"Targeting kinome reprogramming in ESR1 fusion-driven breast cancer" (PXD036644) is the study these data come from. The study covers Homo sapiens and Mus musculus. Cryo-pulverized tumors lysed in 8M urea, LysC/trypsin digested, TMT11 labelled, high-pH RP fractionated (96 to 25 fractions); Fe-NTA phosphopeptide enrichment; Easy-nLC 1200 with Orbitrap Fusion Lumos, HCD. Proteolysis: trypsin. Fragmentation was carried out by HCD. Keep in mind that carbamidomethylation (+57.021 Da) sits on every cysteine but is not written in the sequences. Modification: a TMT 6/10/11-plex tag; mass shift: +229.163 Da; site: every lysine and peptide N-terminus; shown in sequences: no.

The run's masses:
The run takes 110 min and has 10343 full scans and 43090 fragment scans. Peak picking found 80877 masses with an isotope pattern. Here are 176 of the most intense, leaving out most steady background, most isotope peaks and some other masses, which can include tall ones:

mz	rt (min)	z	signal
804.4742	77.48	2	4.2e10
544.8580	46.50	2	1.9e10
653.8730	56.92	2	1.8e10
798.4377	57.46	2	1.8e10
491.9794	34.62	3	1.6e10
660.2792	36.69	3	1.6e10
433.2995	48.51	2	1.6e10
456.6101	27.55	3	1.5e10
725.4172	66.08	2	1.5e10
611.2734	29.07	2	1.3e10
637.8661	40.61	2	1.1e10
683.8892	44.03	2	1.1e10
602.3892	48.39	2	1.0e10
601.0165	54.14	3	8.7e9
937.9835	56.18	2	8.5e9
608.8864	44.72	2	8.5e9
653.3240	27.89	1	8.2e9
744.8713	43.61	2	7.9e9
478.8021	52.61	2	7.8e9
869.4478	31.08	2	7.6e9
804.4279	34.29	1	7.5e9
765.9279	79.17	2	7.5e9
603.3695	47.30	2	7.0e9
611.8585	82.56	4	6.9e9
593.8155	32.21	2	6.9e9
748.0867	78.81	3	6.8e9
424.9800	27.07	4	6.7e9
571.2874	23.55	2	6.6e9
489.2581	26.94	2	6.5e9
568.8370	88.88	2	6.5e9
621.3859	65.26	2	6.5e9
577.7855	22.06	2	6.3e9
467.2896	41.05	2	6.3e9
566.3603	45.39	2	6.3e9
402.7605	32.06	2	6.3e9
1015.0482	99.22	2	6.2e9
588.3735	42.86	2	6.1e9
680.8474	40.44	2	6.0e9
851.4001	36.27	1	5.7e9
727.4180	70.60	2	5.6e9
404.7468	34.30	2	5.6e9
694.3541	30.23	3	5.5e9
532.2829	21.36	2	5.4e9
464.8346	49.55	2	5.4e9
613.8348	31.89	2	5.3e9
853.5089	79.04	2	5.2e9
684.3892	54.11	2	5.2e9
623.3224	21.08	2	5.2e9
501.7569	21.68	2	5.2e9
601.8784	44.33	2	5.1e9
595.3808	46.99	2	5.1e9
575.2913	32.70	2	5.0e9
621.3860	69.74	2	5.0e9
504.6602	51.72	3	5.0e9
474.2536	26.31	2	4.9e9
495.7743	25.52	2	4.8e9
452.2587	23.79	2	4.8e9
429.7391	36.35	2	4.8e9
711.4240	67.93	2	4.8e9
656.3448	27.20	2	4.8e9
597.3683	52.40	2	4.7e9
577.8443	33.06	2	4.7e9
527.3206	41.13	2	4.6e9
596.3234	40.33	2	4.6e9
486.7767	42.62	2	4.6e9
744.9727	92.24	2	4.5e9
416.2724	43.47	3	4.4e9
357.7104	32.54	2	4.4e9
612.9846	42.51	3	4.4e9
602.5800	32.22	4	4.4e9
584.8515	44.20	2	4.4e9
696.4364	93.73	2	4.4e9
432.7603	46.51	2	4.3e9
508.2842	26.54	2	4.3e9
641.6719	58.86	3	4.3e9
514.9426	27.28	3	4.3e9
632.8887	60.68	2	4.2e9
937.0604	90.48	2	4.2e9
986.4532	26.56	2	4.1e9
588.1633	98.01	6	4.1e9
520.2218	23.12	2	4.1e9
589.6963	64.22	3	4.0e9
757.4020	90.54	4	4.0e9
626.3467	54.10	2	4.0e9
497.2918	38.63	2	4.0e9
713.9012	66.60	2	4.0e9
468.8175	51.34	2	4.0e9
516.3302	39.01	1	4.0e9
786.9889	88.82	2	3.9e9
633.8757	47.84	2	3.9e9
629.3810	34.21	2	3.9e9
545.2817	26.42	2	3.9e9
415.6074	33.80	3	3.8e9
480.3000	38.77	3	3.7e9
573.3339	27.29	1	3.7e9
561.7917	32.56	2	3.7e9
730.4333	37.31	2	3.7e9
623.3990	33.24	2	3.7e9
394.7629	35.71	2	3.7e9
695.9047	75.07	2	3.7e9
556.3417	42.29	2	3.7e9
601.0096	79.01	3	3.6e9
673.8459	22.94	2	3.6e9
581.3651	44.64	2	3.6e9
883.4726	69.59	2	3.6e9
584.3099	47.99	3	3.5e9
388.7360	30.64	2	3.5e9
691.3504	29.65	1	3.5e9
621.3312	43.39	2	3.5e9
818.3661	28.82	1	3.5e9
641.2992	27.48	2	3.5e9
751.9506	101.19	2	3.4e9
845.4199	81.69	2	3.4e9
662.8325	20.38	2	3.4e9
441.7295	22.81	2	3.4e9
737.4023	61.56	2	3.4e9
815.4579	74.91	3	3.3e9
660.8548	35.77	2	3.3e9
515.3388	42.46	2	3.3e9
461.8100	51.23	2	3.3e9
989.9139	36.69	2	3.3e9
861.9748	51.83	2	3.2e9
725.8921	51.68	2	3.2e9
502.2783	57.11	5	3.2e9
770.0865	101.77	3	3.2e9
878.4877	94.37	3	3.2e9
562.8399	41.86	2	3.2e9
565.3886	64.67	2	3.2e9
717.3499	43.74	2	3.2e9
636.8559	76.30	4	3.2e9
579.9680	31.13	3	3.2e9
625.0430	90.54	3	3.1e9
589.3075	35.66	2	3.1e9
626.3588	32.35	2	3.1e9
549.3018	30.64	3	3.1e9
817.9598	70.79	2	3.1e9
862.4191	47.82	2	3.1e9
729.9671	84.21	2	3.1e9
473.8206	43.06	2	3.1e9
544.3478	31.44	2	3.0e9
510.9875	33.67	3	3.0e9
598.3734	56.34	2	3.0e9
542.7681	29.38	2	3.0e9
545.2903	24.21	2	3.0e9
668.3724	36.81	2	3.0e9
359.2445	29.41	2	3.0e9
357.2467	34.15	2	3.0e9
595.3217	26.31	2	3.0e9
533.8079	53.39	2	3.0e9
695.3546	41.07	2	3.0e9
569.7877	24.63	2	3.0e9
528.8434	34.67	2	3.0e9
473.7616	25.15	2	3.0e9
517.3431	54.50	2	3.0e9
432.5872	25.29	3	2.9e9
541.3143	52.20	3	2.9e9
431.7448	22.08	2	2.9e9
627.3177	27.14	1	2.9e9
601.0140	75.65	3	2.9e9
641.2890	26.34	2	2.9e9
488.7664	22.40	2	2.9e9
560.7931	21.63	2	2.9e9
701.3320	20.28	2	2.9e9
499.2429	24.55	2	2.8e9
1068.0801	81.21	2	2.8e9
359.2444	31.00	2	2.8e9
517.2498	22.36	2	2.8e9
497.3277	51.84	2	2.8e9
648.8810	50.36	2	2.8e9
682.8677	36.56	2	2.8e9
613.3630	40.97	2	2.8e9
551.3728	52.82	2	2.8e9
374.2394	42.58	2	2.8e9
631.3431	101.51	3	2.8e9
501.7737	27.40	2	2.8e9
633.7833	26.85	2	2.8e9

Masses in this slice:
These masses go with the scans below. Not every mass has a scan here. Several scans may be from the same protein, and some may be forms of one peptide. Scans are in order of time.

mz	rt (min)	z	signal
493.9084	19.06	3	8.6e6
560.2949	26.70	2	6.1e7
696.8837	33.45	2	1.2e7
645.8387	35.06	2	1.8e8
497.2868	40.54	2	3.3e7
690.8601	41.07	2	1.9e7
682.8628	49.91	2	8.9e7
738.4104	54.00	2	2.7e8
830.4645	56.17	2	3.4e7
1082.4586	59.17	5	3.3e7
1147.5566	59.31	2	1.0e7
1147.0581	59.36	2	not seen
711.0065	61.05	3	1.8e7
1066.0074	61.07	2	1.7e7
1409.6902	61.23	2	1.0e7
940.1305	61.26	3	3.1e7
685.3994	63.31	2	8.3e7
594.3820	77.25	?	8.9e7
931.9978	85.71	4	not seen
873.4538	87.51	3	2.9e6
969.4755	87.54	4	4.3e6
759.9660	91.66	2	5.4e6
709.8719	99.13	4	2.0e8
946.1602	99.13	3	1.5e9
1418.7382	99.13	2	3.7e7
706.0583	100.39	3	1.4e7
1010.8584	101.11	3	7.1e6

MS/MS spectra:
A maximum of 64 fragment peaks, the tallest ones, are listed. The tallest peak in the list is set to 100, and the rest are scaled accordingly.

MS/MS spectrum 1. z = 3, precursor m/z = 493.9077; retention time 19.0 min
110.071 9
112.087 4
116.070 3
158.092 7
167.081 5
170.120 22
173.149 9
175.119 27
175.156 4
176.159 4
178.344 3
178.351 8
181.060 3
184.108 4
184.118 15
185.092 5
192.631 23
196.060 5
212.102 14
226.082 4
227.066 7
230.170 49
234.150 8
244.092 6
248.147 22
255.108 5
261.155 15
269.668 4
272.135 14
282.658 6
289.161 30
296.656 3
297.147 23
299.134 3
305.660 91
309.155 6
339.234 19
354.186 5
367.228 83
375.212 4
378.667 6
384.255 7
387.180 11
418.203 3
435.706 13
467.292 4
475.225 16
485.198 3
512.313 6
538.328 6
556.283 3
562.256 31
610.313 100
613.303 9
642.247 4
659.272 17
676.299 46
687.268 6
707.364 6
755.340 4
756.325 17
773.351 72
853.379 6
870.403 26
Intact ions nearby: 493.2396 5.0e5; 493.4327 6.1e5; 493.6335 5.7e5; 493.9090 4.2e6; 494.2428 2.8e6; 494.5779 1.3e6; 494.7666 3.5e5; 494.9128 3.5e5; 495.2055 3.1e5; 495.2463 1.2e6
Best match: HQDPPNSGENR
P(correct): 99%
From: Protein hinderin (KIAA1328, Q86T90, Homo sapiens)
Interpreted peaks: 110.07 Imm-H, 112.09 Imm-R-NH3, 158.09 y1-NH3, 175.12 y1, 184.11 int. PN-CO, 184.12 b1^2, 212.10 int. PN, 230.17 cleaved tag, 244.09 int. QD, 248.15 b2^2, 272.14 y2-NH3, 289.16 y2, 296.66 b3-H2O^2, 297.15 b3-NH3^2, 299.13 int. PNS, 305.66 b3^2, 309.16 int. PPN, 339.23 a1, 354.19 b4^2, 367.23 b1, 378.67 y7-NH3^2, 387.18 y7^2, 418.20 y3, 435.71 y8^2, 467.29 a2, 475.23 y4, 485.20 int. PNSGE, 562.26 y5, 610.31 b3, 659.27 y6-NH3, 676.30 y6, 707.36 b4, 755.34 y7-H2O, 756.33 y7-NH3, 773.35 y7, 853.38 y8-NH3, 870.40 y8

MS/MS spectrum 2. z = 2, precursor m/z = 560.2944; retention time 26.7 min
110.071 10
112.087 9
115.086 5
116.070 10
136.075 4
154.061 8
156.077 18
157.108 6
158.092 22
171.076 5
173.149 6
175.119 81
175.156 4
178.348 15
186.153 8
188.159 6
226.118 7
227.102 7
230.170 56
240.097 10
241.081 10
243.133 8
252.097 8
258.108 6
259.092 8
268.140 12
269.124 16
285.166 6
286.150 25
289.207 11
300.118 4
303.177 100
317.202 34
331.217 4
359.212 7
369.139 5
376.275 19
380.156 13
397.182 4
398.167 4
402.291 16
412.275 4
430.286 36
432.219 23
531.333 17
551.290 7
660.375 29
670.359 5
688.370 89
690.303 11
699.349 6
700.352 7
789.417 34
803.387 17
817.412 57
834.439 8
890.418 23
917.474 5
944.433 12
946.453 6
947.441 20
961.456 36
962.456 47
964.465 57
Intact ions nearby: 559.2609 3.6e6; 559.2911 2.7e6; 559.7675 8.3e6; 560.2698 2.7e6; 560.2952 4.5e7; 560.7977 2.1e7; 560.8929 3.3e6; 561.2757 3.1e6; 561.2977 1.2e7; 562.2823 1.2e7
Best match: SLEEEQR
P(correct): 85%
From: Isoform 1 of Rho guanine nucleotide exchange factor 7 (ARHGEF7, Q14155-1, Homo sapiens) (or a close relative)
Interpreted peaks: 112.09 Imm-R-NH3, 157.11 y1-H2O, 158.09 y1-NH3, 175.12 y1, 230.17 cleaved tag, 240.10 int. EQ-H2O, 241.08 int. EE-H2O, 243.13 int. LE, 258.11 int. EQ, 259.09 int. EE, 285.17 y2-H2O, 286.15 y2-NH3, 289.21 a1, 303.18 y2, 317.20 b1, 402.29 a2, 412.28 b2-H2O, 430.29 b2, 432.22 y3, 531.33 a3, 551.29 prec-H2O^2, 660.38 a4, 670.36 b4-H2O, 688.37 b4, 690.30 y5, 789.42 a5, 803.39 y6, 817.41 b5

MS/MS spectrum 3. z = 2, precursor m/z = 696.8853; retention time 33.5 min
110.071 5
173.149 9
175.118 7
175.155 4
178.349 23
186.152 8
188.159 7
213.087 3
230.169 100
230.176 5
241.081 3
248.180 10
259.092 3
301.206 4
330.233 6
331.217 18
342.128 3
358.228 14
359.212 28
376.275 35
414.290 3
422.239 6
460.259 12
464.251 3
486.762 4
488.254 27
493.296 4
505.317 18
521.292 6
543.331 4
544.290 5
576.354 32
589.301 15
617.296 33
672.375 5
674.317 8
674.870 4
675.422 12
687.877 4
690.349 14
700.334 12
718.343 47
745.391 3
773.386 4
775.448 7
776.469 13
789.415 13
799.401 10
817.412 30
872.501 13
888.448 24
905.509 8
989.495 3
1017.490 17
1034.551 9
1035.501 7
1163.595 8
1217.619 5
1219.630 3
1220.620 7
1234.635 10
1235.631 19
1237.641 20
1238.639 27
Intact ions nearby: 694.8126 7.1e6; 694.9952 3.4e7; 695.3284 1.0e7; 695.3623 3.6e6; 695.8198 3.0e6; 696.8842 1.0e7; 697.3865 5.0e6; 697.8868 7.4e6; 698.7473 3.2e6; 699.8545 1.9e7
Best match: EEETVAEK
P(correct): 99%
From: Microtubule-associated protein 9 (MAP9, Q49MG5, Homo sapiens)
Interpreted peaks: 230.17 cleaved tag, 241.08 int. EE-H2O, 259.09 int. EE, 331.22 a1, 359.21 b1, 376.28 y1, 460.26 a2, 488.25 b2, 505.32 y2, 576.35 y3, 589.30 a3, 617.30 b3, 675.42 y4, 687.88 prec-H2O^2, 690.35 a4, 700.33 b4-H2O, 718.34 b4, 776.47 y5, 789.42 a5, 799.40 b5-H2O, 817.41 b5, 888.45 b6, 905.51 y6, 989.50 a7, 1017.49 b7, 1034.55 y7

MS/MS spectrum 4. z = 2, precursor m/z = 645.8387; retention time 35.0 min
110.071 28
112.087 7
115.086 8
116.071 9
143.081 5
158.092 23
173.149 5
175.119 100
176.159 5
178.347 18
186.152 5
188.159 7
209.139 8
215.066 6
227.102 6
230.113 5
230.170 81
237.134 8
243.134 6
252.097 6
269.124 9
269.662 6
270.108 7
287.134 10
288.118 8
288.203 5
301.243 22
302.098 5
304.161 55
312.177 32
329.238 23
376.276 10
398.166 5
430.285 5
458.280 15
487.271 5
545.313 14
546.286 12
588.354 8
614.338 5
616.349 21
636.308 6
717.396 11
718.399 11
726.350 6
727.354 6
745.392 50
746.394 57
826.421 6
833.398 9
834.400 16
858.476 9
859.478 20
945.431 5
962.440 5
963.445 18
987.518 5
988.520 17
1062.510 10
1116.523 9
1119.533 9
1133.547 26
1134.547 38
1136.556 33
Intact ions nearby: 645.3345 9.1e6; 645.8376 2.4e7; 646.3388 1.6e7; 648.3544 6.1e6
Best match: VESAEIEER
P(correct): 99%
From: GA-binding protein subunit beta-1 (GABPB1, Q06547, Homo sapiens)
Interpreted peaks: 112.09 Imm-R-NH3, 158.09 y1-NH3, 175.12 y1, 230.17 cleaved tag, 270.11 int. ESA-H2O, 287.13 y2-NH3, 288.12 int. ESA, 301.24 a1, 304.16 y2, 329.24 b1, 430.29 a2, 458.28 b2, 545.31 b3, 546.29 y4, 588.35 a4, 616.35 b4, 717.40 a5, 745.39 b5, 833.40 y7, 858.48 b6, 962.44 y8, 987.52 b7

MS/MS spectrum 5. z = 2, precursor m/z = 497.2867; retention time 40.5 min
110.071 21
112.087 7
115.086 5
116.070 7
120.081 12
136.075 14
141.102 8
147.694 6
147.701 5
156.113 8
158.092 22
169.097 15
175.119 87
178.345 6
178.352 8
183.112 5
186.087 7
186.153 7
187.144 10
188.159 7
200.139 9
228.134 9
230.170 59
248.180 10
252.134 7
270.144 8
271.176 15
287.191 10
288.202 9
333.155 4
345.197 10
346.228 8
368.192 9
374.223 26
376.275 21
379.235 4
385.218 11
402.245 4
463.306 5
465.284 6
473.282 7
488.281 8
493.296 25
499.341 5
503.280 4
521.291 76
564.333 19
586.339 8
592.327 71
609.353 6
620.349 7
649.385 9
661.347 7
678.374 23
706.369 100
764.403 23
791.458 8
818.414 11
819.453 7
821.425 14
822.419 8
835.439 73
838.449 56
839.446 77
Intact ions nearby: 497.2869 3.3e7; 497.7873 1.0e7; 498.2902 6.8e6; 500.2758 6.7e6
Best match: GSFANLR
P(correct): 99%
From: Spermine synthase (SMS, P52788, Homo sapiens)
Interpreted peaks: 112.09 Imm-R-NH3, 120.08 Imm-F, 158.09 y1-NH3, 175.12 y1, 186.09 int. AN, 200.14 int. NL-CO, 228.13 int. NL, 230.17 cleaved tag, 271.18 y2-NH3, 287.19 b1, 288.20 y2, 333.16 int. FAN, 346.23 a2, 374.22 b2, 385.22 y3-NH3, 402.25 y3, 473.28 y4, 488.28 prec-H2O^2, 493.30 a3, 503.28 b3-H2O, 521.29 b3, 564.33 a4, 592.33 b4, 620.35 y5, 678.37 a5, 706.37 b5, 791.46 a6, 819.45 b6

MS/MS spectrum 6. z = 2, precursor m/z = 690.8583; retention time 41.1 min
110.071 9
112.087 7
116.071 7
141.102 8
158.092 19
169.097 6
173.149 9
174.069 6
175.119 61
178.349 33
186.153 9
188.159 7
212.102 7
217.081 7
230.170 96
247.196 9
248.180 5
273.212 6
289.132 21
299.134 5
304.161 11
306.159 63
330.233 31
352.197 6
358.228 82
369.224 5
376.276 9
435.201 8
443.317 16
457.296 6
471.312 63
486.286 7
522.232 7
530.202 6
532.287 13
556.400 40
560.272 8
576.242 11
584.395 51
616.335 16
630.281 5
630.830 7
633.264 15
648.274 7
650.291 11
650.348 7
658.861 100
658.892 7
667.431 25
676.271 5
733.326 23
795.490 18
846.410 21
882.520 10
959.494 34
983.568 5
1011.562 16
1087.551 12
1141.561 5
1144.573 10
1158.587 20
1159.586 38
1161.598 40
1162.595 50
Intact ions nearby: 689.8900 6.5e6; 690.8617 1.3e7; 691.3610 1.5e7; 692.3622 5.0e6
Best match: QLIM[Oxidation]QSEMR
P(correct): 99%
From: Plasminogen receptor (KT) (PLGRKT, Q9HBL7, Homo sapiens)
Interpreted peaks: 112.09 Imm-R-NH3, 158.09 y1-NH3, 175.12 y1, 230.17 cleaved tag, 289.13 y2-NH3, 306.16 y2, 330.23 a1, 358.23 b1, 435.20 y3, 443.32 a2, 471.31 b2, 522.23 y4, 556.40 a3, 584.40 b3, 633.26 y5-NH3, 650.29 y5, 658.86 prec-CH4SO^2, 667.43 b4-CH4SO, 733.33 y6-CH4SO, 795.49 b5-CH4SO, 846.41 y7-CH4SO, 882.52 b6-CH4SO, 959.49 y8-CH4SO, 1011.56 b7-CH4SO

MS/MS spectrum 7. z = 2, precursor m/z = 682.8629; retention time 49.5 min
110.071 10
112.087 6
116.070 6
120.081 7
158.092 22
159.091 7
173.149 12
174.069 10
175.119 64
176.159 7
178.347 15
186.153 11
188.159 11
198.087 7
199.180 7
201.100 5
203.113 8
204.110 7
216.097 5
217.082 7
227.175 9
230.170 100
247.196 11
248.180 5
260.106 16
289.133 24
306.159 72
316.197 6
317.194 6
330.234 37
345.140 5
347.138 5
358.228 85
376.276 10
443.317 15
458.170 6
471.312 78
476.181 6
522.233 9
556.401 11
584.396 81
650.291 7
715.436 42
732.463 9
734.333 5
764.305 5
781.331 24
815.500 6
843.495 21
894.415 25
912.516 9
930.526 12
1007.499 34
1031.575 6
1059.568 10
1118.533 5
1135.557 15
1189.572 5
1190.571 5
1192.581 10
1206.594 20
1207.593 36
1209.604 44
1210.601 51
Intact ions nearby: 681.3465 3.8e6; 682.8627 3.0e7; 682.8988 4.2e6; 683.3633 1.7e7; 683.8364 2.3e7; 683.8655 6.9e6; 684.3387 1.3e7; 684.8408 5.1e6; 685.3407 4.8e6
Relative to scan 6, this peptide measures about 15.99 Da lighter. Recurring here: that scan's b1, b2, b3, y1, y2, y4 and y5.
Best match: QLIMQSEMR
P(correct): 99%
From: Plasminogen receptor (KT) (PLGRKT, Q9HBL7, Homo sapiens)
Interpreted peaks: 112.09 Imm-R-NH3, 158.09 y1-NH3, 175.12 y1, 198.09 int. QS-H2O, 199.18 int. LI-CO, 216.10 int. QS, 217.08 int. SE, 227.18 int. LI, 230.17 cleaved tag, 260.11 int. MQ, 289.13 y2-NH3, 306.16 y2, 330.23 a1, 345.14 int. QSE, 347.14 int. MQS, 358.23 b1, 443.32 a2, 471.31 b2, 476.18 int. MQSE, 522.23 y4, 556.40 a3, 584.40 b3, 650.29 y5, 715.44 b4, 764.31 y6-NH3, 781.33 y6, 815.50 a5, 843.50 b5, 894.42 y7, 912.52 b6-H2O, 930.53 b6, 1007.50 y8, 1031.58 a7, 1059.57 b7

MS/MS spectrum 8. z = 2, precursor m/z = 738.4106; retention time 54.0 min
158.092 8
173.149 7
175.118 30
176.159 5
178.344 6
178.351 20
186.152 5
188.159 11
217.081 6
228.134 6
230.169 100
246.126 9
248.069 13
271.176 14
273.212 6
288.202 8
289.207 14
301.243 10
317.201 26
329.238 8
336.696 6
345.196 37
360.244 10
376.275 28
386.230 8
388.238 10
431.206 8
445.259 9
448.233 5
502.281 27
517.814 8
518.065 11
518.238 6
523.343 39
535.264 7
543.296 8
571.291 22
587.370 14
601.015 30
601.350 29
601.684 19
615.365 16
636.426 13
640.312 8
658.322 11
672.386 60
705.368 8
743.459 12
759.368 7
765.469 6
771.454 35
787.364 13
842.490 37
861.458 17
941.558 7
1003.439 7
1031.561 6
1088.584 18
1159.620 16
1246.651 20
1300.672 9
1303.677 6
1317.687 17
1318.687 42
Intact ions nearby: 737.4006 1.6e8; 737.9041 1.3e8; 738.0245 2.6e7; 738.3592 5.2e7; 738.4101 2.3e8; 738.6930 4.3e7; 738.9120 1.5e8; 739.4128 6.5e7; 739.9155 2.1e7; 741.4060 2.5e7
Best match: SAGGIGVAVSCIR
P(correct): 99%
From: Ribonucleoside-diphosphate reductase large subunit (RRM1, P23921, Homo sapiens)
Interpreted peaks: 158.09 y1-NH3, 175.12 y1, 228.13 int. GGI, 230.17 cleaved tag, 271.18 y2-NH3, 288.20 y2, 289.21 a1, 317.20 b1, 360.24 a2, 388.24 b2, 431.21 y3-NH3, 445.26 b3, 448.23 y3, 502.28 b4, 518.24 y4-NH3, 535.26 y4, 587.37 a5, 615.37 b5, 672.39 b6, 705.37 y6, 743.46 a7, 771.45 b7, 842.49 b8, 861.46 y8, 941.56 b9, 1031.56 y10, 1088.58 y11, 1159.62 y12

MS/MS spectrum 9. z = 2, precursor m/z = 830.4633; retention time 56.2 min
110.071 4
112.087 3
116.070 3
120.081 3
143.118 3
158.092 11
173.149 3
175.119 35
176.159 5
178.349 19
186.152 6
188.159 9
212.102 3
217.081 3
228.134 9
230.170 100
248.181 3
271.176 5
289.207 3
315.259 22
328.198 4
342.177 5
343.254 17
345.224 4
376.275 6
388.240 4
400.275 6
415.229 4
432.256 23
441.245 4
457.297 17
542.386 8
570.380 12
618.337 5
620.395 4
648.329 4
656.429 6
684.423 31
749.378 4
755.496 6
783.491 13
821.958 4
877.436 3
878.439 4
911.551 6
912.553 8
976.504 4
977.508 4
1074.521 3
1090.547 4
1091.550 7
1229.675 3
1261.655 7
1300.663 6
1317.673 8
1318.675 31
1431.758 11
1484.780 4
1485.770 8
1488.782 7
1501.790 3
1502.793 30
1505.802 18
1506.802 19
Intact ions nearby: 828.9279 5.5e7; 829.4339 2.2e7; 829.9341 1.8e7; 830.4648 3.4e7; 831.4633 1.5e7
Best match: IGGLNVQTSESGLR
P(correct): 99%
From: Heterogeneous nuclear ribonucleoprotein A0 (HNRNPA0, Q13151, Homo sapiens)
Interpreted peaks: 112.09 Imm-R-NH3, 158.09 y1-NH3, 175.12 y1, 228.13 int. GGL, 230.17 cleaved tag, 271.18 y2-NH3, 315.26 a1, 328.20 y3-NH3, 342.18 int. NVQ, 343.25 b1, 345.22 y3, 400.28 b2, 415.23 y4-NH3, 432.26 y4, 457.30 b3, 542.39 a4, 570.38 b4, 648.33 y6, 656.43 a5, 684.42 b5, 749.38 y7, 755.50 a6, 783.49 b6, 821.96 prec-NH3^2, 877.44 y8, 911.55 b7, 976.50 y9, 977.51 y9 iso1, 1090.55 y10, 1317.67 y13

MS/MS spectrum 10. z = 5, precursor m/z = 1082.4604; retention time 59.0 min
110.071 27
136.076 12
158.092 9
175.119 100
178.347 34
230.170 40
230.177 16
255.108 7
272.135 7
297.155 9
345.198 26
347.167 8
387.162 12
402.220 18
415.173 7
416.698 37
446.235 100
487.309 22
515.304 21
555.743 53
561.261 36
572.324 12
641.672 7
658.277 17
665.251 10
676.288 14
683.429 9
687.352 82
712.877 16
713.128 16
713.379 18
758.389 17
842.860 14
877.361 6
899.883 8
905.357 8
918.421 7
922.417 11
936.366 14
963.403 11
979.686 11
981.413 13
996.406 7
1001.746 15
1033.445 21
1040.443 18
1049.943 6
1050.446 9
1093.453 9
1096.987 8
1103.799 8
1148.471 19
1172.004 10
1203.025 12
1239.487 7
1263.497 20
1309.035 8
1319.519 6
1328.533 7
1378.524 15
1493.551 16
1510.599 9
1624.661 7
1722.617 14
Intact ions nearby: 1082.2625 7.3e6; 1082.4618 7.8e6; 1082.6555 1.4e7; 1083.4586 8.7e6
Best match: unknown

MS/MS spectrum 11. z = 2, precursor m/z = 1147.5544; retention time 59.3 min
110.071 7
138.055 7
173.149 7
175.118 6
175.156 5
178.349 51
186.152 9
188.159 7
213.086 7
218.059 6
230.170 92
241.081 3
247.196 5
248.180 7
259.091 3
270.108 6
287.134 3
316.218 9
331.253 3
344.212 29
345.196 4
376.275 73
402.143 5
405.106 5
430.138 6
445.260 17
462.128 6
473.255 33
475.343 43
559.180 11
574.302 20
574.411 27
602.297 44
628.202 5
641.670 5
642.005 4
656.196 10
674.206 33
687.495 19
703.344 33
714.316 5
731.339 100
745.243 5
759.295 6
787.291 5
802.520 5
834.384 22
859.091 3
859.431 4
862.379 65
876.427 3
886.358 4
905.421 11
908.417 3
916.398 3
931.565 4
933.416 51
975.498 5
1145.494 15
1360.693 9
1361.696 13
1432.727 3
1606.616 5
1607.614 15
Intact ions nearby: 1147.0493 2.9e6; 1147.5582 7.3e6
Best match: NEEEMAPDGCEDIVVK at M+1
P(correct): 99%
From: Microtubule-associated protein 9 (MAP9, Q49MG5, Homo sapiens)
Interpreted peaks: 213.09 int. PD, 218.06 int. GC, 230.17 cleaved tag, 241.08 int. EE-H2O, 259.09 int. EE, 270.11 int. PDG, 316.22 a1, 344.21 b1, 376.28 y1, 405.11 int. CED, 430.14 int. PDGC, 445.26 a2, 462.13 int. DGCE, 473.26 b2, 475.34 y2, 559.18 int. PDGCE, 574.30 a3, 574.41 y3, 602.30 b3, 674.21 int. PDGCED, 687.50 y4, 703.34 a4, 714.32 b4-NH3, 731.34 b4, 802.52 y5, 834.38 a5, 862.38 b5, 905.42 a6, 916.40 b6-NH3, 931.57 y6, 933.42 b6, 1145.49 b8, 1360.69 y10, 1361.70 y10 iso1, 1606.62 b12, 1607.61 b12 iso1

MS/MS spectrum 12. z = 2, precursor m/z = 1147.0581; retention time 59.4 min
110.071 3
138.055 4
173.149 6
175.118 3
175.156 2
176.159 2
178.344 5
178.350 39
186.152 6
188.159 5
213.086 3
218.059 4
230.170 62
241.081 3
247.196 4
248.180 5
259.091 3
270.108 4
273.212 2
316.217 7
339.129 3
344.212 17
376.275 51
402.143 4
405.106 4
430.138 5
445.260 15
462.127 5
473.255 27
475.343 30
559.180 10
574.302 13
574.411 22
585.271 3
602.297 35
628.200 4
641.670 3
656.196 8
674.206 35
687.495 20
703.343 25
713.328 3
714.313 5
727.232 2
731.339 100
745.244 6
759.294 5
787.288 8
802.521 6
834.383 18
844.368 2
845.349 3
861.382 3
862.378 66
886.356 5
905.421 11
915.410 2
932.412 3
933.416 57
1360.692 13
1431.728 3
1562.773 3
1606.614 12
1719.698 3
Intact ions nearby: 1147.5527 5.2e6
Best match: NEEEMAPDGCEDIVVK
P(correct): 99%
From: Microtubule-associated protein 9 (MAP9, Q49MG5, Homo sapiens)
Interpreted peaks: 213.09 int. PD, 218.06 int. GC, 230.17 cleaved tag, 241.08 int. EE-H2O, 259.09 int. EE, 270.11 int. PDG, 316.22 a1, 344.21 b1, 376.28 y1, 405.11 int. CED, 430.14 int. PDGC, 445.26 a2, 462.13 int. DGCE, 473.26 b2, 475.34 y2, 559.18 int. PDGCE, 574.30 a3, 574.41 y3, 585.27 b3-NH3, 602.30 b3, 674.21 int. PDGCED, 687.50 y4, 703.34 a4, 713.33 b4-H2O, 714.31 b4-NH3, 731.34 b4, 802.52 y5, 834.38 a5, 844.37 b5-H2O, 845.35 b5-NH3, 862.38 b5, 905.42 a6, 915.41 b6-H2O, 933.42 b6, 1360.69 y10, 1431.73 y11, 1562.77 y12, 1606.61 b12, 1719.70 b13

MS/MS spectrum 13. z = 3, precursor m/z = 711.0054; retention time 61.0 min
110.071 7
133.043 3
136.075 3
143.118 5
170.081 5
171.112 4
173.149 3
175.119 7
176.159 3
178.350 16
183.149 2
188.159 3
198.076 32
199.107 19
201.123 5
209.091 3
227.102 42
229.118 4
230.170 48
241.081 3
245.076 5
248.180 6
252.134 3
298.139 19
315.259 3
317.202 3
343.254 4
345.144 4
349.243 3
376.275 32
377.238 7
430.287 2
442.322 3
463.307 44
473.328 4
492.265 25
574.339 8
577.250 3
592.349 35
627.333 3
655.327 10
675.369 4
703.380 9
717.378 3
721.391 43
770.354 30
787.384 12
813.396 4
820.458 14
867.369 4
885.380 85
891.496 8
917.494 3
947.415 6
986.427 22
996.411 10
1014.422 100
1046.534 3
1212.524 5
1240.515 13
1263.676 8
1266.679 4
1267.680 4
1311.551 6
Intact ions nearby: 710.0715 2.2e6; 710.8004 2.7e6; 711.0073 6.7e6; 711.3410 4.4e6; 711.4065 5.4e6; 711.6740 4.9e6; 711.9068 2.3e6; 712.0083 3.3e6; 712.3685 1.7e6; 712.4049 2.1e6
Best match: FDYDDEPEAVEESK
P(correct): 99%
From: SR-related and CTD-associated factor 4 (SCAF4, O95104, Homo sapiens)
Interpreted peaks: 136.08 Imm-Y, 143.12 int. AV-CO, 171.11 int. AV, 199.11 int. EP-CO, 201.12 int. VE-CO, 209.09 int. EP-H2O, 227.10 int. EP, 229.12 int. VE, 230.17 cleaved tag, 245.08 int. DE, 298.14 int. PEA, 349.24 a1, 376.28 y1, 377.24 b1, 463.31 y2, 492.27 b2, 574.34 y3-H2O, 592.35 y3, 627.33 a3, 655.33 b3, 703.38 y4-H2O, 721.39 y4, 770.35 b4, 820.46 y5, 867.37 b5-H2O, 885.38 b5, 891.50 y6, 986.43 a6, 996.41 b6-H2O, 1014.42 b6, 1212.52 a8, 1240.52 b8, 1311.55 b9

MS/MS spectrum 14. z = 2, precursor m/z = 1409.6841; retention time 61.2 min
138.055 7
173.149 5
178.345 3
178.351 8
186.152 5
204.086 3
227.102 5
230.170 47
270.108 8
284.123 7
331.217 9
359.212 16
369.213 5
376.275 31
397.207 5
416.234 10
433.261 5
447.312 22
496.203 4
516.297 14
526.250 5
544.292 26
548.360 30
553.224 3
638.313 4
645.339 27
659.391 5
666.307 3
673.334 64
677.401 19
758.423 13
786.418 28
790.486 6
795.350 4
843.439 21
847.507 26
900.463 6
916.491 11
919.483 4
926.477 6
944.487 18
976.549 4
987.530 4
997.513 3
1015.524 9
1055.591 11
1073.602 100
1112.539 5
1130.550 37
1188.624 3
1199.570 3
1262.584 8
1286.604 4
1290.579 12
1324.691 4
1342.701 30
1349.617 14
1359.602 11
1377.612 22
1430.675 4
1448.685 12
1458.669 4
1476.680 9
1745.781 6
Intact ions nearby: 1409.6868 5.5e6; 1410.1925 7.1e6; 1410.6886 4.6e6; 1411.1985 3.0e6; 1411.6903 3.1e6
Best match: EGQELGTADCSVPGDPEGLETAK
P(correct): 90%
From: Breast carcinoma-amplified sequence 1 (BCAS1, O75363, Homo sapiens)
Interpreted peaks: 227.10 int. PE, 230.17 cleaved tag, 270.11 int. PGD, 284.12 int. PEG, 331.22 a1, 359.21 b1, 376.28 y1, 397.21 int. PEGL, 416.23 b2, 447.31 y2, 496.20 int. PGDPE, 516.30 a3, 526.25 int. PEGLE, 544.29 b3, 548.36 y3, 553.22 int. PGDPEG, 645.34 a4, 659.39 y4-H2O, 673.33 b4, 677.40 y4, 758.42 a5, 786.42 b5, 790.49 y5, 843.44 b6, 847.51 y6, 916.49 a7, 926.48 b7-H2O, 944.49 b7, 976.55 y7, 987.53 a8, 997.51 b8-H2O, 1015.52 b8, 1055.59 y8-H2O, 1073.60 y8, 1112.54 b9-H2O, 1130.55 b9, 1188.62 y9, 1262.58 a10, 1290.58 b10, 1324.69 y11-H2O, 1342.70 y11, 1349.62 a11, 1359.60 b11-H2O, 1377.61 b11, 1448.69 a12, 1458.67 b12-H2O, 1476.68 b12, 1745.78 b15

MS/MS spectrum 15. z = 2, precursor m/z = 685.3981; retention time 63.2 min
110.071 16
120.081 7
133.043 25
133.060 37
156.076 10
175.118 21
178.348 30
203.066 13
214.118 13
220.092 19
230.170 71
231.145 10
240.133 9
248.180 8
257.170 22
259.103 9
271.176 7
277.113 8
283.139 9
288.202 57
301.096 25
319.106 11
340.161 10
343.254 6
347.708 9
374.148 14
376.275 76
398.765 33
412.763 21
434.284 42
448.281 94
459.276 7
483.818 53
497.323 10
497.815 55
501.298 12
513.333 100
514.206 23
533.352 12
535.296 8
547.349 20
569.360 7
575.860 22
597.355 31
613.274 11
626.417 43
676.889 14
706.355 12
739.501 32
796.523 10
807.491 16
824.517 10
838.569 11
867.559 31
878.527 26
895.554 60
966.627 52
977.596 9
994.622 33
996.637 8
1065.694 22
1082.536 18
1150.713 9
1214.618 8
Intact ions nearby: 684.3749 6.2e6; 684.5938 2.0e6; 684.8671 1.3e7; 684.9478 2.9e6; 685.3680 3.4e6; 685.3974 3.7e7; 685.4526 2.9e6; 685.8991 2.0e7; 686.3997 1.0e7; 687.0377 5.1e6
Best match: DRLPLAVVGSN
P(correct): 90%
From: Septin-7 (SEPTIN7, Q16181, Homo sapiens)
Interpreted peaks: 133.06 y1, 203.07 y2-NH3, 220.09 y2, 230.17 cleaved tag, 259.10 y3-H2O, 277.11 y3, 412.76 b5^2, 448.28 b6^2, 497.82 b7^2, 501.30 b2, 547.35 b8^2, 575.86 b9^2, 597.36 b3-NH3, 676.89 prec-NH3^2, 796.52 a5, 807.49 b5-NH3, 824.52 b5, 867.56 a6, 878.53 b6-NH3, 895.55 b6, 966.63 a7, 977.60 b7-NH3, 994.62 b7, 1150.71 b9

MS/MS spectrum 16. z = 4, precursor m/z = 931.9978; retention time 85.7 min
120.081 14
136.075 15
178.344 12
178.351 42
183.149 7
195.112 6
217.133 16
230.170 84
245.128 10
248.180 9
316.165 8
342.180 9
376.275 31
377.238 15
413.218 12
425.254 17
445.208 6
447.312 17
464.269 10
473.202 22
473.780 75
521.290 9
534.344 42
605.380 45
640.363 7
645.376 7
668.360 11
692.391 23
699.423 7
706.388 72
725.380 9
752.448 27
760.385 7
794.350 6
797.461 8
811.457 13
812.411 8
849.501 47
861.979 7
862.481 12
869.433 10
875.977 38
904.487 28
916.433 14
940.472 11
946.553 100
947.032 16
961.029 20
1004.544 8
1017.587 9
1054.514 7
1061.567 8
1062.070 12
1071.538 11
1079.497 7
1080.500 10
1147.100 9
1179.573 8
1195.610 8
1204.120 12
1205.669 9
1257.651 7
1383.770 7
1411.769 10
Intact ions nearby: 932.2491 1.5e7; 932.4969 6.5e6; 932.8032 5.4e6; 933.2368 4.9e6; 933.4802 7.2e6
Best match: FSGFGSGAGGKPLEGLSNGNNITSAPPFASAK
P(correct): 99%
From: Nuclear pore complex protein Nup50 (NUP50, Q9UKX7, Homo sapiens)
Interpreted peaks: 120.08 Imm-F, 195.11 int. PP, 217.13 int. PF-CO, 230.17 cleaved tag, 245.13 int. PF, 316.17 int. PFA, 342.18 int. PPF, 376.28 y1, 377.24 b1, 413.22 int. APPF, 425.25 y6^2, 447.31 y2, 464.27 b2, 473.78 y7^2, 521.29 b3, 534.34 y3, 605.38 y4, 640.36 a4, 668.36 b4, 706.39 b11^2, 725.38 b5, 752.45 y5, 811.46 b13^2, 812.41 b6, 849.50 y6, 869.43 b7, 875.98 b14^2, 904.49 b15^2, 940.47 b8, 946.55 y7, 961.03 b16^2, 1004.54 b17^2, 1017.59 y8, 1054.51 b10, 1061.57 b18^2, 1062.07 b18^2 iso1, 1147.10 b20^2, 1195.61 b21-NH3^2, 1204.12 b21^2, 1205.67 y10, 1383.77 a11, 1411.77 b11

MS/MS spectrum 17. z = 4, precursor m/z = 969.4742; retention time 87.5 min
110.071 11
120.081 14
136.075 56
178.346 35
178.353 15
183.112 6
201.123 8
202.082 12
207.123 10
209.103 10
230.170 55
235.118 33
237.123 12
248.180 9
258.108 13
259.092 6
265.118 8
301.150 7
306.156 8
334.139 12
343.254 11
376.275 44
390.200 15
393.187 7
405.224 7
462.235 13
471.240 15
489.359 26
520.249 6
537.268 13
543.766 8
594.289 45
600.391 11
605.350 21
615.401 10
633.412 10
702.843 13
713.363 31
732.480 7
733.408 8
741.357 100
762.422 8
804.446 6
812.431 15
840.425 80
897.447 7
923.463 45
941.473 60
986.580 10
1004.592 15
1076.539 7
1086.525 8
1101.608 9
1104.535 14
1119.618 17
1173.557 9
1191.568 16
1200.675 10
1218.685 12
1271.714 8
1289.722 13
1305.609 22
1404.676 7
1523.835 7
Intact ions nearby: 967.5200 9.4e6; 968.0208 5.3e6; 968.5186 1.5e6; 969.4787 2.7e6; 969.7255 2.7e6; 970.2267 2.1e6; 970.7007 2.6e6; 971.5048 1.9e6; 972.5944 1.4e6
Best match: CFGFVTYSNVEEADAAM[Oxidation]AASPHAVDGNTVELK
P(correct): 90%
From: Heterogeneous nuclear ribonucleoprotein A0 (HNRNPA0, Q13151, Homo sapiens)
Interpreted peaks: 110.07 Imm-H, 120.08 Imm-F, 136.08 Imm-Y, 183.11 int. VT-H2O, 201.12 int. VT, 202.08 int. SN, 207.12 int. PH-CO, 209.10 int. HA, 230.17 cleaved tag, 235.12 int. PH, 237.12 int. TY-CO, 258.11 int. ADA, 259.09 int. EE, 265.12 int. TY, 301.15 int. SNV, 306.16 int. PHA, 376.28 y1, 390.20 b1, 393.19 int. ASPH, 405.22 int. PHAV, 489.36 y2, 520.25 int. PHAVD, 537.27 b2, 594.29 b3, 600.39 y3-H2O, 713.36 a4, 741.36 b4, 812.43 a5, 840.43 b5, 923.46 b6-H2O, 941.47 b6, 1076.54 a7, 1086.53 b7-H2O, 1104.54 b7, 1173.56 b8-H2O, 1191.57 b8, 1305.61 b9, 1404.68 b10

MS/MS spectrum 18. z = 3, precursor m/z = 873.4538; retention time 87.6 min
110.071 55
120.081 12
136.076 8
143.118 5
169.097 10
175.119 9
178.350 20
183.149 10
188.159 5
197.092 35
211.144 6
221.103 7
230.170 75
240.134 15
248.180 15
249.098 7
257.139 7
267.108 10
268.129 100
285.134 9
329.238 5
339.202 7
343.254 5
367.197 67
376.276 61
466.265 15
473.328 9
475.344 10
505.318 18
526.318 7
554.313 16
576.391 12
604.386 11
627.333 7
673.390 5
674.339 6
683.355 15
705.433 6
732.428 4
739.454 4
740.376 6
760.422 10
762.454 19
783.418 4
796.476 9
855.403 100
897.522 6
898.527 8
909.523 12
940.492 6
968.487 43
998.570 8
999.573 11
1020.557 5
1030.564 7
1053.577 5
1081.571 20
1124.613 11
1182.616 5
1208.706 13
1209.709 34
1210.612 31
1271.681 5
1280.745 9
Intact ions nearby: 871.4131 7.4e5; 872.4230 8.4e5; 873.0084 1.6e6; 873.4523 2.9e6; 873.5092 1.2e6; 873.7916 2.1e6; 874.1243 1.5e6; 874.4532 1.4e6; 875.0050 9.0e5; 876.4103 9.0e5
Best match: GD[Dehydrated]VAEGDLIEHFSQFGTVEK
P(correct): 85%
From: Heterogeneous nuclear ribonucleoprotein A0 (HNRNPA0, Q13151, Homo sapiens)
Interpreted peaks: 110.07 Imm-H, 120.08 Imm-F, 169.10 int. D[Dehydrated]V-CO, 197.09 int. D[Dehydrated]V, 230.17 cleaved tag, 249.10 int. EH-H2O, 257.14 int. HF-CO, 267.11 int. EH, 268.13 int. D[Dehydrated]VA, 285.13 int. HF, 376.28 y1, 505.32 y2, 526.32 a4, 554.31 b4, 604.39 y3, 627.33 y9-H2O^2, 674.34 b11^2, 683.36 b5, 705.43 y4, 740.38 b6, 762.45 y5, 855.40 b7, 909.52 y6, 940.49 a8, 968.49 b8, 1020.56 y7-NH3, 1053.58 a9, 1081.57 b9, 1124.61 y8, 1182.62 a10, 1210.61 b10, 1271.68 y9

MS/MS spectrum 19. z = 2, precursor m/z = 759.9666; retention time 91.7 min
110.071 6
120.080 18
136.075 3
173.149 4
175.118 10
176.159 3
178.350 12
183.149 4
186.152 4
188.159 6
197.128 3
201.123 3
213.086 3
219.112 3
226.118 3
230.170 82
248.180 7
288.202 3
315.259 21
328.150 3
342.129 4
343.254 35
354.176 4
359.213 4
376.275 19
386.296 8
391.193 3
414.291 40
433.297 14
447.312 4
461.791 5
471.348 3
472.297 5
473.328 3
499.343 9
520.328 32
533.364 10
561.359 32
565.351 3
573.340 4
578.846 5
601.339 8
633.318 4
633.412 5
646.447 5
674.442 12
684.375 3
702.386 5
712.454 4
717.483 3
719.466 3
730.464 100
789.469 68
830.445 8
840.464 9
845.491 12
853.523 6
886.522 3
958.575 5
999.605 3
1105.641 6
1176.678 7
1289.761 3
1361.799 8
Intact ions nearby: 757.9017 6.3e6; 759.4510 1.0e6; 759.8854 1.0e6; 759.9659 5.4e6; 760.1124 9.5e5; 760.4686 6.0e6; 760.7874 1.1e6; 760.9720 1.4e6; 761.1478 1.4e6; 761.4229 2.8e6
Best match: LAFLDPISGK
P(correct): 99%
From: Bromodomain and WD repeat-containing protein 3 (BRWD3, Q6RI45, Homo sapiens)
Interpreted peaks: 120.08 Imm-F, 201.12 int. IS, 213.09 int. DP, 219.11 int. AF, 230.17 cleaved tag, 315.26 a1, 343.25 b1, 376.28 y1, 386.30 a2, 414.29 b2, 433.30 y2, 520.33 y3, 533.36 a3, 561.36 b3, 633.41 y4, 646.45 a4, 674.44 b4, 712.45 y5-H2O, 730.46 y5, 789.47 b5, 845.49 y6, 886.52 b6, 958.58 y7, 999.61 b7, 1105.64 y8, 1176.68 y9

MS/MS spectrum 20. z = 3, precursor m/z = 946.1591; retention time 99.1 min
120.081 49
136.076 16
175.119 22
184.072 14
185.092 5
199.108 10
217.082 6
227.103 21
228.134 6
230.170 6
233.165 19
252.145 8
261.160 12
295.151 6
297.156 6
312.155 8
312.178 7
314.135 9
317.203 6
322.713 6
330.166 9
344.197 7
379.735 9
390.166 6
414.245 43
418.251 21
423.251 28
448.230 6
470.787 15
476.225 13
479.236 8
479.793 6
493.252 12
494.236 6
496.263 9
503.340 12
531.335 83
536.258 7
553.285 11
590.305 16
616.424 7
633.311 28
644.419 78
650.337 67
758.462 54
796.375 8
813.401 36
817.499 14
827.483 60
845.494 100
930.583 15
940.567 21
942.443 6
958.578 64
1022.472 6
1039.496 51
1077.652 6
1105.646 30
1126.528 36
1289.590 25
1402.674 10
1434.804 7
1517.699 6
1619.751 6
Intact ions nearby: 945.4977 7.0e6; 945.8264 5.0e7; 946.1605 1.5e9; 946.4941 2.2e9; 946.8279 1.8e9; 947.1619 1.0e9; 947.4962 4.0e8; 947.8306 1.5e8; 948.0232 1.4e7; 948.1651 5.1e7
Best match: STLINSLFLTDLYSPEYPGPSHR
P(correct): 99%
From: Septin-7 (SEPTIN7, Q16181, Homo sapiens)
Interpreted peaks: 120.08 Imm-F, 136.08 Imm-Y, 175.12 y1, 185.09 int. SP, 199.11 int. PE-CO, 217.08 int. TD, 227.10 int. PE, 228.13 int. IN, 230.17 cleaved tag, 233.17 int. LF-CO, 261.16 int. LF, 295.15 y2-NH3, 312.16 int. LTD-H2O, 312.18 y2, 314.14 int. SPE, 317.20 b1, 330.17 int. LTD, 390.17 int. PEY, 418.25 b2, 476.23 int. PGPSH, 479.24 y4-NH3, 496.26 y4, 503.34 a3, 531.34 b3, 536.26 y5-NH3, 553.29 y5, 616.42 a4, 633.31 y6-NH3, 644.42 b4, 650.34 y6, 758.46 b5, 796.38 y7-NH3, 813.40 y7, 817.50 a6, 827.48 b6-H2O, 845.49 b6, 930.58 a7, 940.57 b7-H2O, 942.44 y8, 958.58 b7, 1022.47 y9-NH3, 1039.50 y9, 1077.65 a8, 1105.65 b8, 1126.53 y10, 1289.59 y11, 1402.67 y12, 1434.80 b11, 1517.70 y13

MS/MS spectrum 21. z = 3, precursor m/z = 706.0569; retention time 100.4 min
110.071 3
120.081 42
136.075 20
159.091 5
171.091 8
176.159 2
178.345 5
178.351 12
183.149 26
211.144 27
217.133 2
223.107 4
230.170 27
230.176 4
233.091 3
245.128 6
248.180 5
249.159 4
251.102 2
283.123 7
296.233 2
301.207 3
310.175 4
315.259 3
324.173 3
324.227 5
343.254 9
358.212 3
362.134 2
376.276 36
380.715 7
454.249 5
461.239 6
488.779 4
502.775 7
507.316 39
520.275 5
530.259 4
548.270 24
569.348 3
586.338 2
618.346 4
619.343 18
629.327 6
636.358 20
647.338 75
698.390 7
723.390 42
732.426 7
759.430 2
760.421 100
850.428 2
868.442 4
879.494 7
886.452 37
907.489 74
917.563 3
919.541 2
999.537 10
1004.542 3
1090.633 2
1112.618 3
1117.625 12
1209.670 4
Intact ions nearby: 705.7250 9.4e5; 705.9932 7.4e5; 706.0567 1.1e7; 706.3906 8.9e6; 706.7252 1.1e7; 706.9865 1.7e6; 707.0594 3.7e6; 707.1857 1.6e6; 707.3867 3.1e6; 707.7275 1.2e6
Best match: ACSVIFPLIYSEMK
P(correct): 99%
From: Squalene monooxygenase (SQLE, Q14534, Homo sapiens)
Interpreted peaks: 120.08 Imm-F, 136.08 Imm-Y, 183.15 int. PL-CO, 211.14 int. PL, 217.13 int. FP-CO, 223.11 int. YS-CO, 230.17 cleaved tag, 233.09 int. YS-H2O, 245.13 int. FP, 251.10 int. YS, 301.21 b1, 324.23 int. PLI, 358.21 int. IFP, 376.28 y1, 461.24 b2, 507.32 y2, 520.28 a3, 530.26 b3-H2O, 548.27 b3, 618.35 y3-H2O, 619.34 a4, 629.33 b4-H2O, 636.36 y3, 647.34 b4, 723.39 y4, 732.43 a5, 760.42 b5, 868.44 y5-H2O, 879.49 a6, 886.45 y5, 907.49 b6, 999.54 y6, 1004.54 b7, 1112.62 y7, 1117.63 b8, 1209.67 y8

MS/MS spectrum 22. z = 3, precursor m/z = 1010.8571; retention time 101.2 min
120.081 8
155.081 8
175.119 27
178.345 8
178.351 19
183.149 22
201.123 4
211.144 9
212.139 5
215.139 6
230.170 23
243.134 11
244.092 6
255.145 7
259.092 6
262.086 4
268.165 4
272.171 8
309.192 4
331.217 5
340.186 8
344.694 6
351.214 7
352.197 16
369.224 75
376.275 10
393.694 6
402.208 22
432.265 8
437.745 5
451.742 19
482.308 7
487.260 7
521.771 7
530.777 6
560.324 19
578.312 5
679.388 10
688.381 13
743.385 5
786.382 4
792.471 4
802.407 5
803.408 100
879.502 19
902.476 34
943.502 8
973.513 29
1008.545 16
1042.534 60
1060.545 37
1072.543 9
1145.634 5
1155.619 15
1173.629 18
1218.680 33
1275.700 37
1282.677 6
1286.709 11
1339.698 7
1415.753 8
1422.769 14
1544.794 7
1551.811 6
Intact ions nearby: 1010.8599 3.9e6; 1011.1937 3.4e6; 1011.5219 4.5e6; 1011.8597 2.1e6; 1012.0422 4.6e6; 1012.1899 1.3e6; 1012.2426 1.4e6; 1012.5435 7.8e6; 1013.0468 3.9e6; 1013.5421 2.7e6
Best match: TTQQDVASLLEEFGPIESINM[Oxidation]IPPR
P(correct): 99%
From: SR-related and CTD-associated factor 4 (SCAF4, O95104, Homo sapiens)
Interpreted peaks: 120.08 Imm-F, 155.08 int. GP, 175.12 y1, 183.15 int. PI-CO, 201.12 int. SL, 211.14 int. PI, 215.14 int. LE-CO, 230.17 cleaved tag, 243.13 int. LE, 244.09 int. QD, 255.15 y2-NH3, 259.09 int. EE, 262.09 int. NM[Oxidation], 268.17 int. GPI, 272.17 y2, 331.22 b1, 340.19 int. PIE, 351.21 y3-H2O, 352.20 y3-NH3, 369.22 y3, 432.27 b2, 482.31 y4, 560.32 b3, 679.39 y6-CH4SO, 688.38 b4, 743.39 y6, 786.38 b5-NH3, 792.47 y7-CH4SO, 803.41 b5, 879.50 y8-CH4SO, 902.48 b6, 943.50 y8, 973.51 b7, 1008.55 y9-CH4SO, 1042.53 b8-H2O, 1060.55 b8, 1072.54 y9, 1145.63 a9, 1155.62 b9-H2O, 1173.63 b9, 1218.68 y11-CH4SO, 1275.70 y12-CH4SO, 1282.68 y11, 1286.71 b10, 1339.70 y12, 1415.75 b11, 1422.77 y13-CH4SO, 1544.79 b12, 1551.81 y14-CH4SO

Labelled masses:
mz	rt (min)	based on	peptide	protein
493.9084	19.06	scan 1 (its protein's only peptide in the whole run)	HQDPPNSGENR	KIAA1328 (rests on one peptide)
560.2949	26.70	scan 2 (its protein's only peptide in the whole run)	SLEEEQR	ARHGEF7 (or a close relative) (rests on one peptide)
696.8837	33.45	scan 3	EEETVAEK	MAP9
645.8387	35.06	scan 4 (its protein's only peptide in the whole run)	VESAEIEER	GABPB1 (rests on one peptide)
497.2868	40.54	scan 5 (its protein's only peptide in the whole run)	GSFANLR	SMS (rests on one peptide)
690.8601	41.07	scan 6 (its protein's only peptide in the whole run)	QLIM[Oxidation]QSEMR	PLGRKT (rests on one peptide)
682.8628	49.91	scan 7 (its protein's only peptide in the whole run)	QLIMQSEMR	PLGRKT (rests on one peptide)
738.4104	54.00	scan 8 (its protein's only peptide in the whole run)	SAGGIGVAVSCIR	RRM1 (rests on one peptide)
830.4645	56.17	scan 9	IGGLNVQTSESGLR	HNRNPA0
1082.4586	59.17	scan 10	unknown	-
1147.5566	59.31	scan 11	NEEEMAPDGCEDIVVK at M+1	MAP9
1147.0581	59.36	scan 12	NEEEMAPDGCEDIVVK	MAP9
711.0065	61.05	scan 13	FDYDDEPEAVEESK	SCAF4
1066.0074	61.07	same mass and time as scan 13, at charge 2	FDYDDEPEAVEESK	SCAF4
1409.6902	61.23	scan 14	EGQELGTADCSVPGDPEGLETAK	BCAS1
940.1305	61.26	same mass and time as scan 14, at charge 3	EGQELGTADCSVPGDPEGLETAK	BCAS1
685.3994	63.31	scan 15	DRLPLAVVGSN	SEPTIN7
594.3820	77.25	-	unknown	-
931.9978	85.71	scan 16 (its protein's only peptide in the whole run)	FSGFGSGAGGKPLEGLSNGNNITSAPPFASAK	NUP50 (rests on one peptide)
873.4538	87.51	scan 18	GD[Dehydrated]VAEGDLIEHFSQFGTVEK	HNRNPA0
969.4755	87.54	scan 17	CFGFVTYSNVEEADAAM[Oxidation]AASPHAVDGNTVELK	HNRNPA0
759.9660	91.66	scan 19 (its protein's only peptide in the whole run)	LAFLDPISGK	BRWD3 (rests on one peptide)
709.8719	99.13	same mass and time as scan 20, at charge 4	STLINSLFLTDLYSPEYPGPSHR	SEPTIN7
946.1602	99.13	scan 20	STLINSLFLTDLYSPEYPGPSHR	SEPTIN7
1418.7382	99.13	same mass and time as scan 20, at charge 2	STLINSLFLTDLYSPEYPGPSHR	SEPTIN7
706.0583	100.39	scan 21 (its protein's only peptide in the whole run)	ACSVIFPLIYSEMK	SQLE (rests on one peptide)
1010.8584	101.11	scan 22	TTQQDVASLLEEFGPIESINM[Oxidation]IPPR	SCAF4

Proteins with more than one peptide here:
- Scans 3, 11 and 12: 2 peptides of Microtubule-associated protein 9 (MAP9, Q49MG5, Homo sapiens). These scans cover residues 112-127 and 545-552 of its 647 residues.
- Scans 9, 17 and 18: 3 peptides of Heterogeneous nuclear ribonucleoprotein A0 (HNRNPA0, Q13151, Homo sapiens). These scans cover residues 11-24, 49-80 and 107-126 of its 305 residues.
- Scans 13 and 22: 2 peptides of SR-related and CTD-associated factor 4 (SCAF4, O95104, Homo sapiens). These scans cover residues 265-278 and 519-543 of its 1147 residues.
- Scans 15 and 20: 2 peptides of Septin-7 (SEPTIN7, Q16181, Homo sapiens). These scans cover residues 64-86 and 242-252 of its 437 residues.